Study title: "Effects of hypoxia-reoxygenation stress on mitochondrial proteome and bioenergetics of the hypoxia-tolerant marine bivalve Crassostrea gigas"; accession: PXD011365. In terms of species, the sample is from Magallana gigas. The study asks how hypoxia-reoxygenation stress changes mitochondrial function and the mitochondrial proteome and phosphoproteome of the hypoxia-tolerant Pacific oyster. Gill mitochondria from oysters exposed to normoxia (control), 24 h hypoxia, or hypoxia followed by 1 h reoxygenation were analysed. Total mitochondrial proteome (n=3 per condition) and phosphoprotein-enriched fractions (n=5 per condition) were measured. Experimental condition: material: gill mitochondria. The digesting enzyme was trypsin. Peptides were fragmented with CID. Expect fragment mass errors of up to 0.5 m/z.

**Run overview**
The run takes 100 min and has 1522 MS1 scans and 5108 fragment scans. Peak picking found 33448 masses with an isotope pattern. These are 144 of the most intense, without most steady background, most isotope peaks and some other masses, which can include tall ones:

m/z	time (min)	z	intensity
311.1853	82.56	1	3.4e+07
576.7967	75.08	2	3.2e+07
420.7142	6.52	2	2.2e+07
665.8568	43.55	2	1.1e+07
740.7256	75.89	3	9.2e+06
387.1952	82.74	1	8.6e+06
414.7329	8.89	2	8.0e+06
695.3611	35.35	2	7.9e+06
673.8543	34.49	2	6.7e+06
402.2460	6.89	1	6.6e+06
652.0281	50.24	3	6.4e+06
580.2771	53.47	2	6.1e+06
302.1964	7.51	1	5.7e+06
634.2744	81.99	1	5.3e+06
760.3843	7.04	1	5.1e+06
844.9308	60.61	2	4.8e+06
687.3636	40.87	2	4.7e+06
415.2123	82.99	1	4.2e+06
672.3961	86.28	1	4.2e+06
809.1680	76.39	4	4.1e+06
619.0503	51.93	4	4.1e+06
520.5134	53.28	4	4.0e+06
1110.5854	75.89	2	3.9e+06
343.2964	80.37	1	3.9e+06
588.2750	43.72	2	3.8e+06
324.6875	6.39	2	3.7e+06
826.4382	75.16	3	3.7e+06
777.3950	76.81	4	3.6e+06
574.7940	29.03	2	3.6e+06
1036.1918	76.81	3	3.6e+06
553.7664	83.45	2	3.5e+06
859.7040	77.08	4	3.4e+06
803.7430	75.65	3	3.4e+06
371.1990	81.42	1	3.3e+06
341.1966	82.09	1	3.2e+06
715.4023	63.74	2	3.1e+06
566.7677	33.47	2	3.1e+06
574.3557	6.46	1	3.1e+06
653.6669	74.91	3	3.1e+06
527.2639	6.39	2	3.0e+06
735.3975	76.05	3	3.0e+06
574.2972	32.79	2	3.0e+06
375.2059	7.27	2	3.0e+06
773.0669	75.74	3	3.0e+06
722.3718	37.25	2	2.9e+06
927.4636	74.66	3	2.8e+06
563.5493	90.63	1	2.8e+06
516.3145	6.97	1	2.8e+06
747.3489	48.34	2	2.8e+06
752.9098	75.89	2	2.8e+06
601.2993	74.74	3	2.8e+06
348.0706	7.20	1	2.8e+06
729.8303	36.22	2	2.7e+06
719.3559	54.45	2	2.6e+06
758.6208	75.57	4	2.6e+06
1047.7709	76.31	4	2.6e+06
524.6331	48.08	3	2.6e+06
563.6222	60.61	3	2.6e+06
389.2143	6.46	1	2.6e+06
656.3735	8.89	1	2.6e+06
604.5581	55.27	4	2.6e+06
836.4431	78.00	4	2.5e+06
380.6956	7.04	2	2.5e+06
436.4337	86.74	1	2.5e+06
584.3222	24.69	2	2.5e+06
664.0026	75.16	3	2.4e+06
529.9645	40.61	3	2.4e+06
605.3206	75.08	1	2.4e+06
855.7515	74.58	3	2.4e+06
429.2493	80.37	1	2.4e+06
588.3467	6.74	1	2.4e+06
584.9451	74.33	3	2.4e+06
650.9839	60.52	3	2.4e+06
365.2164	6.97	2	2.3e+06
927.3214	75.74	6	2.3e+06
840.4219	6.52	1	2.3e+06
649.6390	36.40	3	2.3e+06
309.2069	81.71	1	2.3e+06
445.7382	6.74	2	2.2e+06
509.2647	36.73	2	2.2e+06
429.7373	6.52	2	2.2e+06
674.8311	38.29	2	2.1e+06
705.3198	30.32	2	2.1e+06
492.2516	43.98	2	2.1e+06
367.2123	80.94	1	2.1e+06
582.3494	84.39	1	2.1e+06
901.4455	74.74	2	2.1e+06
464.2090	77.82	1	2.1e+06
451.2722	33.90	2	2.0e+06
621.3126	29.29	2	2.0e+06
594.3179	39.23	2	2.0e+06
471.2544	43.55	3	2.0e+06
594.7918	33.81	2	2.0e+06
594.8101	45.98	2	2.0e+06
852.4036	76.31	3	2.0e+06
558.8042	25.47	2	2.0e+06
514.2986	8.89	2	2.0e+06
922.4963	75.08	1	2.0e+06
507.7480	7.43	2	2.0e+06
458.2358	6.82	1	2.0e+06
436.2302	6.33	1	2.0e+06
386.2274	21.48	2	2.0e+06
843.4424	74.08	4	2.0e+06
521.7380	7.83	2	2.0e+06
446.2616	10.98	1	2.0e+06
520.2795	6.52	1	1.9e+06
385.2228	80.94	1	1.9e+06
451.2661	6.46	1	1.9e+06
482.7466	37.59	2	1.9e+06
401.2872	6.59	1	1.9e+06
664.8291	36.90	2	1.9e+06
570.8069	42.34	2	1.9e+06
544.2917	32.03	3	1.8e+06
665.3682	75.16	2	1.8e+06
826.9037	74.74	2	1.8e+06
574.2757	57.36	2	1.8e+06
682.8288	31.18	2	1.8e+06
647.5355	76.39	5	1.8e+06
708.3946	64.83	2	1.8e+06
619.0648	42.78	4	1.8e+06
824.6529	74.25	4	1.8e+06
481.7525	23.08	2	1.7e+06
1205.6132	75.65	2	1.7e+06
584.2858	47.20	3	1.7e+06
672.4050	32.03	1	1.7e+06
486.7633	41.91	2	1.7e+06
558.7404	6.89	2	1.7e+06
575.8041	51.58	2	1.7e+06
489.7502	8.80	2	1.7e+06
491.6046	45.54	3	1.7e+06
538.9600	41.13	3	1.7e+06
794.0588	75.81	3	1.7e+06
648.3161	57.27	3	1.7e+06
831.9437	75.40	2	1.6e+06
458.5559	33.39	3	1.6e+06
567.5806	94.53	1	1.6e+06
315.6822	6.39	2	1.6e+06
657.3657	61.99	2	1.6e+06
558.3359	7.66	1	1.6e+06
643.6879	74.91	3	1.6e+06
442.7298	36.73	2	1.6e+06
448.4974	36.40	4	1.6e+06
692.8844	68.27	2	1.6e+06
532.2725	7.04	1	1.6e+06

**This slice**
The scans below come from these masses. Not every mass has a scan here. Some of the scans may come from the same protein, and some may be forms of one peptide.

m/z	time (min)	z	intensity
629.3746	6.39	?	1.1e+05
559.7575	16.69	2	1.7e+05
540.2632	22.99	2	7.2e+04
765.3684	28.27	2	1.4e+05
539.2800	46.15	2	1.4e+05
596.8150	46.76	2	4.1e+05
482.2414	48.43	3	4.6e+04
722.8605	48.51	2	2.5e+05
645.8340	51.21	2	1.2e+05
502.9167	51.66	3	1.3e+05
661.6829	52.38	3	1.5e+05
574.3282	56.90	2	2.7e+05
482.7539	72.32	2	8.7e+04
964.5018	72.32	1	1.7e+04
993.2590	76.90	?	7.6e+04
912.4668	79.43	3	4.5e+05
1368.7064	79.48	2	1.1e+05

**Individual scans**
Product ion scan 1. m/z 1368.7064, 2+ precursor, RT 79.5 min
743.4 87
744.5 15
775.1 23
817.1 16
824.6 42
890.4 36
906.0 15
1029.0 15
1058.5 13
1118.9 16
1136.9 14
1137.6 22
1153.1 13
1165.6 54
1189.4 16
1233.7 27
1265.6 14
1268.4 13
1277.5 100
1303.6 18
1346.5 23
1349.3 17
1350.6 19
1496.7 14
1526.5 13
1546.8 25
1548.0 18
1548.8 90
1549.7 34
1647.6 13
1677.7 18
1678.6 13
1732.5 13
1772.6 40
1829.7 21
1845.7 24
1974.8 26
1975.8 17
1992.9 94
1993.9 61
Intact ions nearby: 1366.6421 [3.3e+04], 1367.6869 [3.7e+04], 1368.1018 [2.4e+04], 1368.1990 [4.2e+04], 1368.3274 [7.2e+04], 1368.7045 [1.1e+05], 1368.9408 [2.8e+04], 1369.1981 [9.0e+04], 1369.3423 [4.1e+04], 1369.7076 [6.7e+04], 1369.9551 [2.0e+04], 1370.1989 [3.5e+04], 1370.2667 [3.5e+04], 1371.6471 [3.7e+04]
Proposed sequence: LVDEDEPLFMSLIDDLFPGITLDK via the M+1 peak
ID confidence: 90%
Other possibilities: none
From: Dynein heavy chain 5, axonemal (CGI_10010994, K1QHI6, Magallana gigas)
Fragment annotation:
| m/z | ion |
|---|---|
| 1992.9 | b17 |
| 743.4 | y7 |
| 1993.9 | b17 isotope |
| 890.4 | y8 |
| 1233.7 | y11 |
| 1974.8 | b17-H2O |
| 1546.8 | y14 |
| 1845.7 | b16 |
| 1346.5 | y12 |
| 1548.0 | y14 isotope |
| 1677.7 | y15 |
| 1975.8 | b17-H2O isotope |
| 1189.4 | b10 |
| 744.5 | y7 isotope |
| 1678.6 | y15 isotope |
| 1058.5 | b9 |
| 1732.5 | b15 |

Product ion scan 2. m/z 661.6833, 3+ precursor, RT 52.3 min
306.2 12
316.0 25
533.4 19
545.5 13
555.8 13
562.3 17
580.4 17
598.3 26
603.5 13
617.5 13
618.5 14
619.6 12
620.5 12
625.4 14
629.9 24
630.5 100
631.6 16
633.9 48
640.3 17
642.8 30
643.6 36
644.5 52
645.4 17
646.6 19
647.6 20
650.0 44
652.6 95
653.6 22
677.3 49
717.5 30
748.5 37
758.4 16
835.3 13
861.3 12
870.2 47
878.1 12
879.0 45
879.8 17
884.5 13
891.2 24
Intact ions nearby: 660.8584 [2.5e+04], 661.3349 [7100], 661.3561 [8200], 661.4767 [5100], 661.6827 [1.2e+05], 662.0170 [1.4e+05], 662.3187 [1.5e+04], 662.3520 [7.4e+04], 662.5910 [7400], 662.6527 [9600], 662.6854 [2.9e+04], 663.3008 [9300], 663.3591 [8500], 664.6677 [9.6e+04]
Proposed sequence: IIFEVHNIDNASPATVSR
ID confidence: 90%
Other possibilities: none
From: Dynein heavy chain 5, axonemal (CGI_10010994, K1QHI6, Magallana gigas)
Fragment annotation:
| m/z | ion |
|---|---|
| 630.5 | y6 |
| 677.3 | b12++ |
| 633.9 | b11++ |
| 879.0 | y16++ |
| 717.5 | y7 |
| 598.3 | b10++ |
| 316.0 | y6++ |
| 533.4 | y5 |
| 631.6 | y6 isotope |

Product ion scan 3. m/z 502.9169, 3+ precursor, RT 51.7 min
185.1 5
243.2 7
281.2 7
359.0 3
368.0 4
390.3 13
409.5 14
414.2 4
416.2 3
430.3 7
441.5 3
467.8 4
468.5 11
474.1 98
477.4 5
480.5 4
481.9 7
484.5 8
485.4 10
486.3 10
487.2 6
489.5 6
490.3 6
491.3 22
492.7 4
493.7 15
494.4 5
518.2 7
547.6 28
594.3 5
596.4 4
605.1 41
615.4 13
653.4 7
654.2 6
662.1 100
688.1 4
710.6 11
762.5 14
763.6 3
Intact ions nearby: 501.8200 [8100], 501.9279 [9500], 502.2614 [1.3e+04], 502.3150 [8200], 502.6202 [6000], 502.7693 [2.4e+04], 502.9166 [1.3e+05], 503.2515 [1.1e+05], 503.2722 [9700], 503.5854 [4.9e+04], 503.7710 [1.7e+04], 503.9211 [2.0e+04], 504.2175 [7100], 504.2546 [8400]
Proposed sequence: SPNDFEWLKQSR
ID confidence: 99%
Other possibilities: none
From: Dynein heavy chain 5, axonemal (CGI_10010994, K1QHI6, Magallana gigas)
Fragment annotation:
| m/z | ion |
|---|---|
| 662.1 | y10++ |
| 474.1 | y7++ or y11+++ |
| 605.1 | y9++ |
| 547.6 | y8++ |
| 409.5 | y6++ |
| 390.3 | y3 |
| 710.6 | y11++ |
| 486.3 | b8-H2O++ |
| 518.2 | y4 |
| 185.1 | b2 |
| 414.2 | b4 |

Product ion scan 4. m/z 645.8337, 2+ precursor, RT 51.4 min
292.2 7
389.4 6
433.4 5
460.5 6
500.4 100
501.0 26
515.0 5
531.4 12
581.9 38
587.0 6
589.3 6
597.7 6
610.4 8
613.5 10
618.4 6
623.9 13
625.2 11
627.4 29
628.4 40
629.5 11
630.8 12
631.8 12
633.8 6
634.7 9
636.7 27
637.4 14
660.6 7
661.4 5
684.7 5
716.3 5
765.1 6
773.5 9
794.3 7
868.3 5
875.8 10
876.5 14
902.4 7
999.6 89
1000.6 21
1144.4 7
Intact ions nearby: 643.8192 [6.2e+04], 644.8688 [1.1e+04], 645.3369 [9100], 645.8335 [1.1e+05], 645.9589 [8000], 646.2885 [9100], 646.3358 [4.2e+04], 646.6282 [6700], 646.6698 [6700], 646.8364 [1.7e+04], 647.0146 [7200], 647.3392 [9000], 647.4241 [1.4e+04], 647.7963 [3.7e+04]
Proposed sequence: AGYPEIEAAIEK
ID confidence: 99%
Other possibilities: none
From: Dynein heavy chain 5, axonemal (CGI_10010994, K1QHI6, Magallana gigas)
Fragment annotation:
| m/z | ion |
|---|---|
| 500.4 | y9++ or b5-H2O |
| 999.6 | y9 |
| 581.9 | y10++ |
| 636.7 | parent-H2O++ |
| 1000.6 | y9 isotope |
| 531.4 | y5 |
| 613.5 | b6-H2O |
| 773.5 | y7 |
| 610.4 | y11++ |
| 292.2 | b3 |
| 460.5 | y4 |

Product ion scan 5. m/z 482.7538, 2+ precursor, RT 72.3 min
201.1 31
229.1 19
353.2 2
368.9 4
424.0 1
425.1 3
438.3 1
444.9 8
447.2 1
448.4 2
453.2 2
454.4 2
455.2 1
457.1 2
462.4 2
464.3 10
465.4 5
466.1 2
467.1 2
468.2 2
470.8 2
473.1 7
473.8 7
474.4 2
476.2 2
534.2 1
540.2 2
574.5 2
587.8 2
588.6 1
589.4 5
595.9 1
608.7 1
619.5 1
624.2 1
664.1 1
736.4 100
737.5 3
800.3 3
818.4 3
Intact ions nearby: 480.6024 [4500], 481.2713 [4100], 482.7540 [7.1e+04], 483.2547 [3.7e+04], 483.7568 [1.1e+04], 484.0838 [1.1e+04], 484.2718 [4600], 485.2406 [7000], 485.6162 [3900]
Proposed sequence: DIFDDLVK
ID confidence: 85%
Other possibilities: something else (15%)
From: Dynein heavy chain 5, axonemal (CGI_10010994, K1QHI6, Magallana gigas)
Fragment annotation:
| m/z | ion |
|---|---|
| 736.4 | y6 |
| 201.1 | a2 |
| 229.1 | b2 |
| 473.8 | parent-H2O++ |
| 589.4 | y5 |
| 368.9 | y6++ |
| 818.4 | b7 |
| 737.5 | y6 isotope |
| 800.3 | b7-H2O |

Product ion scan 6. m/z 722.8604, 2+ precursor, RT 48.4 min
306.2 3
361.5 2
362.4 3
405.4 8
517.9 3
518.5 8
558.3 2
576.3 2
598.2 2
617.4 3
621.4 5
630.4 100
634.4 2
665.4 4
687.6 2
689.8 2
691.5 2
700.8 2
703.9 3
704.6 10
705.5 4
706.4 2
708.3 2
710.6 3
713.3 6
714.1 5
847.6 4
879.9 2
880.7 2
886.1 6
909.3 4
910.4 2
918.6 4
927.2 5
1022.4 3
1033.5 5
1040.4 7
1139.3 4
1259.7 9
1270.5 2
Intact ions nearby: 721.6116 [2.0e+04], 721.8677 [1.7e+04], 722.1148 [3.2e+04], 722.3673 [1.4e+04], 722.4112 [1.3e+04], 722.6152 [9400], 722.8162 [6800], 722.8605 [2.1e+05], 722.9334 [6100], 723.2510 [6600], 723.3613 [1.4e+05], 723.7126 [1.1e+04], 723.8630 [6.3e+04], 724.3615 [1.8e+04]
Proposed sequence: ANPEDAETVIVMR
ID confidence: 99%
Other possibilities: none
From: Dynein heavy chain 5, axonemal (CGI_10010994, K1QHI6, Magallana gigas)
Fragment annotation:
| m/z | ion |
|---|---|
| 630.4 | y11++ |
| 1259.7 | y11 |
| 518.5 | y4 |
| 405.4 | y3 |
| 1040.4 | b10 |
| 927.2 | b9 |
| 1033.5 | y9 |
| 847.6 | y7 |
| 918.6 | y8 |
| 909.3 | b9-H2O |
| 306.2 | y2 |
| 617.4 | y5 |
| 1022.4 | b10-H2O |
| 1270.5 | b12 |
| 598.2 | b6 |

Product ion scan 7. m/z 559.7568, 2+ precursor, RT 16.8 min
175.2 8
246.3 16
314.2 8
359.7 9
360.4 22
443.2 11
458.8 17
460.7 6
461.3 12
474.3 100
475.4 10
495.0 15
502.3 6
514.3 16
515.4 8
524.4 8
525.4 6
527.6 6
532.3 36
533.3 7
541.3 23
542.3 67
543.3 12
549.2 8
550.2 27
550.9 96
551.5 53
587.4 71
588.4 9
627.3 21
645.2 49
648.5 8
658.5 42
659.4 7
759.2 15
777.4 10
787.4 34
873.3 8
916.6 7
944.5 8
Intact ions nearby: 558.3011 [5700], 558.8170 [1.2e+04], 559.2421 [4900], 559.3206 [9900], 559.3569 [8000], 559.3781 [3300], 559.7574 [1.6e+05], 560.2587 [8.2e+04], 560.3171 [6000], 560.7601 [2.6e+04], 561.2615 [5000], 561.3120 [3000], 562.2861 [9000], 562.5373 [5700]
Proposed sequence: DSEEALNNAR
ID confidence: 99%
Other possibilities: none
From: Dynein heavy chain 5, axonemal (CGI_10010994, K1QHI6, Magallana gigas)
Fragment annotation:
| m/z | ion |
|---|---|
| 474.3 | y4 |
| 550.9 | parent-H2O++ |
| 587.4 | y5 |
| 645.2 | b6 |
| 658.5 | y6 |
| 532.3 | b5 |
| 787.4 | y7 |
| 360.4 | y3 |
| 627.3 | b6-H2O |
| 458.8 | y8++ |
| 514.3 | b5-H2O |
| 246.3 | y2 |
| 759.2 | b7 |
| 461.3 | b4 |
| 443.2 | b4-H2O |
| 475.4 | y4 isotope |
| 588.4 | y5 isotope |
| 314.2 | b3-H2O |
| 873.3 | b8 |
| 944.5 | b9 |
| 659.4 | y6 isotope |
| 533.3 | b5 isotope |
| 916.6 | y8 |
| 502.3 | y9++ |

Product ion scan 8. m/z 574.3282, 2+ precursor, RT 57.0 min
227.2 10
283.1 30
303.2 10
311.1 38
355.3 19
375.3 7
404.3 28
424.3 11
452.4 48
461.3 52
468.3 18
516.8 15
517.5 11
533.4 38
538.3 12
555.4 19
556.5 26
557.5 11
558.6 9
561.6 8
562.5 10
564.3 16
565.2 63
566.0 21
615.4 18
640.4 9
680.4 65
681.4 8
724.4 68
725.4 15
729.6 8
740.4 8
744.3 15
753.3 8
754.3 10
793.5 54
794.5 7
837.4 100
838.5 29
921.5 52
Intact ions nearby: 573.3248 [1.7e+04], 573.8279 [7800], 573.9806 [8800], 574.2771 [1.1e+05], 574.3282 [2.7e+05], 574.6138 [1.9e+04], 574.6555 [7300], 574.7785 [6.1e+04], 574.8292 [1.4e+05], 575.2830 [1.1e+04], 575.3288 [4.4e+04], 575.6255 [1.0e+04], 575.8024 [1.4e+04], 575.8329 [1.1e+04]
Proposed sequence: LIQLFETQR
ID confidence: 99%
Other possibilities: none
From: Dynein heavy chain 5, axonemal (CGI_10010994, K1QHI6, Magallana gigas)
Fragment annotation:
| m/z | ion |
|---|---|
| 680.4 | y5 |
| 565.2 | parent-H2O++ |
| 793.5 | y6 |
| 461.3 | y7++ |
| 921.5 | y7 |
| 533.4 | y4 |
| 404.3 | y3 |
| 355.3 | b3 |
| 615.4 | b5 |
| 468.3 | b4 |
| 227.2 | b2 |
| 303.2 | y2 |
| 681.4 | y5 isotope |
| 794.5 | y6 isotope |

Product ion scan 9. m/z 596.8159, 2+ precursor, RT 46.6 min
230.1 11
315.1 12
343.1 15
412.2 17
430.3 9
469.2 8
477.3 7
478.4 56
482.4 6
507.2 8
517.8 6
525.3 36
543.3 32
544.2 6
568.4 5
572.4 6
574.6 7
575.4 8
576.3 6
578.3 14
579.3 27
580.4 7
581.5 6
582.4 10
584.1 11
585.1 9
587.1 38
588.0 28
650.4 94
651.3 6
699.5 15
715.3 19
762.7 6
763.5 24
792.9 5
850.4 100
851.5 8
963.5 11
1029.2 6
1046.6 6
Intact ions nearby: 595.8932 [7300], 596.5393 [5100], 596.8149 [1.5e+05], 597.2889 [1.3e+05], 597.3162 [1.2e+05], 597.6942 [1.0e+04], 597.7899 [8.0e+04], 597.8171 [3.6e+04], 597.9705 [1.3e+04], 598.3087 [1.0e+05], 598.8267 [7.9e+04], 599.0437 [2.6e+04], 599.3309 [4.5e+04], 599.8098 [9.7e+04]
Proposed sequence: SAAISIGDPSFK
ID confidence: 99%
Other possibilities: none
From: Dynein heavy chain 5, axonemal (CGI_10010994, K1QHI6, Magallana gigas)
Fragment annotation:
| m/z | ion |
|---|---|
| 850.4 | y8 |
| 650.4 | y6 |
| 478.4 | y4 |
| 525.3 | b6-H2O |
| 543.3 | b6 |
| 763.5 | y7 |
| 715.3 | b8 |
| 412.2 | b5-H2O |
| 343.1 | b4 |
| 315.1 | a4 |
| 230.1 | b3 |
| 963.5 | y9 |
| 582.4 | b7-H2O |
| 430.3 | b5 |
| 851.5 | y8 isotope |
| 544.2 | b6 isotope |
| 1046.6 | b11 |
| 517.8 | y10++ |
| 651.3 | y6 isotope |
| 482.4 | y9++ |

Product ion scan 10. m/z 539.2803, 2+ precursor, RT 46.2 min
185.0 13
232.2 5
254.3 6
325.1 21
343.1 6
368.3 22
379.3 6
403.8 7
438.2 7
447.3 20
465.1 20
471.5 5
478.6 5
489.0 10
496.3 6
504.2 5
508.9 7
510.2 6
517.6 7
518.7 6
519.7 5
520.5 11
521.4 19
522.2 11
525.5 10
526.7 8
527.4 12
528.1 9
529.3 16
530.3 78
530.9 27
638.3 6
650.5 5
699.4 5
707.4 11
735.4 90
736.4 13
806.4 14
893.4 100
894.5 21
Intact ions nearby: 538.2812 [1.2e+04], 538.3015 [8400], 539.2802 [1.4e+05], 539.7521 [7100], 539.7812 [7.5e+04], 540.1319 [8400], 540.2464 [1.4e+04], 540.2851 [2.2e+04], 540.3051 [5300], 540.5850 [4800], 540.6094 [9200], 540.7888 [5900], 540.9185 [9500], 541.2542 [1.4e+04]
Proposed sequence: AISAPQMFGR
ID confidence: 99%
Other possibilities: none
From: Dynein heavy chain 5, axonemal (CGI_10010994, K1QHI6, Magallana gigas)
Fragment annotation:
| m/z | ion |
|---|---|
| 893.4 | y8 |
| 735.4 | y6 |
| 530.3 | parent-H2O++ |
| 368.3 | y6++ |
| 894.5 | y8 isotope |
| 325.1 | b4-H2O |
| 447.3 | y8++ |
| 806.4 | y7 |
| 736.4 | y6 isotope |
| 185.0 | b2 |
| 403.8 | y7++ |
| 343.1 | b4 |
| 638.3 | y5 |
| 379.3 | y3 |
| 254.3 | b3-H2O |
| 232.2 | y2 |
| 699.4 | b7 |

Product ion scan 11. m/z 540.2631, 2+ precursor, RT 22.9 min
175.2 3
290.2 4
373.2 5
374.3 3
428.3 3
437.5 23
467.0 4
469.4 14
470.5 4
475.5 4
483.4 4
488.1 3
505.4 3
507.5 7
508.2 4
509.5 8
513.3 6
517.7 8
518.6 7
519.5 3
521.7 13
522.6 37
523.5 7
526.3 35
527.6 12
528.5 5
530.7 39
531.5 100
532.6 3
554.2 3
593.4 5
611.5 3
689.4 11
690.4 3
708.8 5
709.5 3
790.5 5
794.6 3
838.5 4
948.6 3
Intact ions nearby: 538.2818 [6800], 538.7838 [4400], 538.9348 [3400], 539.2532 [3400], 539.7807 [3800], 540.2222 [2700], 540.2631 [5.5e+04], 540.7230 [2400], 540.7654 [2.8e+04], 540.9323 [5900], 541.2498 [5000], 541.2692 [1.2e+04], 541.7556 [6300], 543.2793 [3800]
Proposed sequence: MGTTYGPPAGK
ID confidence: 99%
Other possibilities: none
From: Dynein heavy chain 5, axonemal (CGI_10010994, K1QHI6, Magallana gigas)
Fragment annotation:
| m/z | ion |
|---|---|
| 531.5 | parent-H2O++ |
| 526.3 | y6 |
| 437.5 | y9-H2O++ |
| 469.4 | y5 |
| 689.4 | y7 |
| 790.5 | y8 |
| 373.2 | b4-H2O |
| 593.4 | b6-H2O |
| 470.5 | y5 isotope |
| 290.2 | b3 |
| 948.6 | y10 |
| 611.5 | b6 |
| 554.2 | b5 |

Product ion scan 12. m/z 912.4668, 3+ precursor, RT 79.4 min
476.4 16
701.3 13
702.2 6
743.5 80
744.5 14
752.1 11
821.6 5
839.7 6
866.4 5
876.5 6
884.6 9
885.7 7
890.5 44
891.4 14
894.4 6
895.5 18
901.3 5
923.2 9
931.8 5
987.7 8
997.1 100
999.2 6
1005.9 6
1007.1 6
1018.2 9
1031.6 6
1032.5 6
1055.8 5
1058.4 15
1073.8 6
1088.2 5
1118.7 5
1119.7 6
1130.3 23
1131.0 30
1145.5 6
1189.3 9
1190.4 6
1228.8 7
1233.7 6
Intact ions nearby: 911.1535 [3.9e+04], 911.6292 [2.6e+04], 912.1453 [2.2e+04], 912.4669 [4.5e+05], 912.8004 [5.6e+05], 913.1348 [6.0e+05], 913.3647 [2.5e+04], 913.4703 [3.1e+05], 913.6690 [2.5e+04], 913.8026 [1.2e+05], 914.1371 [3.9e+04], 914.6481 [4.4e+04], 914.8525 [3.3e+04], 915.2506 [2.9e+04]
Proposed sequence: LVDEDEPLFMSLIDDLFPGITLDK
ID confidence: 90%
Other possibilities: none
From: Dynein heavy chain 5, axonemal (CGI_10010994, K1QHI6, Magallana gigas)
Fragment annotation:
| m/z | ion |
|---|---|
| 997.1 | b17++ |
| 743.5 | y7 |
| 890.5 | y8 |
| 1131.0 | b20++ or y20-H2O++ |
| 476.4 | y4 |
| 1058.4 | b9 |
| 744.5 | y7 isotope |
| 891.4 | y8 isotope |
| 701.3 | b6 |
| 752.1 | b13++ |
| 1189.3 | b10 |
| 1018.2 | y18++ |
| 1228.8 | b22-H2O++ |
| 1190.4 | b10 isotope |
| 1233.7 | y11 |
| 702.2 | b6 isotope |
| 839.7 | y15++ |
| 1118.7 | y10 |

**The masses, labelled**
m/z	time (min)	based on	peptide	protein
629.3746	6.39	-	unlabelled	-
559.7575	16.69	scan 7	DSEEALNNAR	Dynein heavy chain 5, axonemal (K1QHI6)
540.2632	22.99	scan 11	MGTTYGPPAGK	Dynein heavy chain 5, axonemal (K1QHI6)
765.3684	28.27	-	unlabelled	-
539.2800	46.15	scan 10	AISAPQMFGR	Dynein heavy chain 5, axonemal (K1QHI6)
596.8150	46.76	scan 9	SAAISIGDPSFK	Dynein heavy chain 5, axonemal (K1QHI6)
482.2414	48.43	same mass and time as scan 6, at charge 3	ANPEDAETVIVMR	Dynein heavy chain 5, axonemal (K1QHI6)
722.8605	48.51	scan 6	ANPEDAETVIVMR	Dynein heavy chain 5, axonemal (K1QHI6)
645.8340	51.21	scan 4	AGYPEIEAAIEK	Dynein heavy chain 5, axonemal (K1QHI6)
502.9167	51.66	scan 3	SPNDFEWLKQSR	Dynein heavy chain 5, axonemal (K1QHI6)
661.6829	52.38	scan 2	IIFEVHNIDNASPATVSR	Dynein heavy chain 5, axonemal (K1QHI6)
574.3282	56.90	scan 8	LIQLFETQR	Dynein heavy chain 5, axonemal (K1QHI6)
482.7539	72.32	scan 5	DIFDDLVK	Dynein heavy chain 5, axonemal (K1QHI6)
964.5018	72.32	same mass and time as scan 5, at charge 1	DIFDDLVK	Dynein heavy chain 5, axonemal (K1QHI6)
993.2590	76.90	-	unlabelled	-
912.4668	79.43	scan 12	LVDEDEPLFMSLIDDLFPGITLDK	Dynein heavy chain 5, axonemal (K1QHI6)
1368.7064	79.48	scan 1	LVDEDEPLFMSLIDDLFPGITLDK via the M+1 peak	Dynein heavy chain 5, axonemal (K1QHI6)

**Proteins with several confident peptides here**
- Scans 1, 2, 3, 4, 5, 6, 7, 8, 9, 10, 11 and 12: 11 peptides of Dynein heavy chain 5, axonemal (CGI_10010994, K1QHI6, Magallana gigas). These scans cover residues 1776-1787, 1811-1820, 1868-1875, 1880-1891, 2141-2153, 2163-2198, 2215-2223, 2265-2274, 2345-2362 and 2608-2618 of its 4471 residues.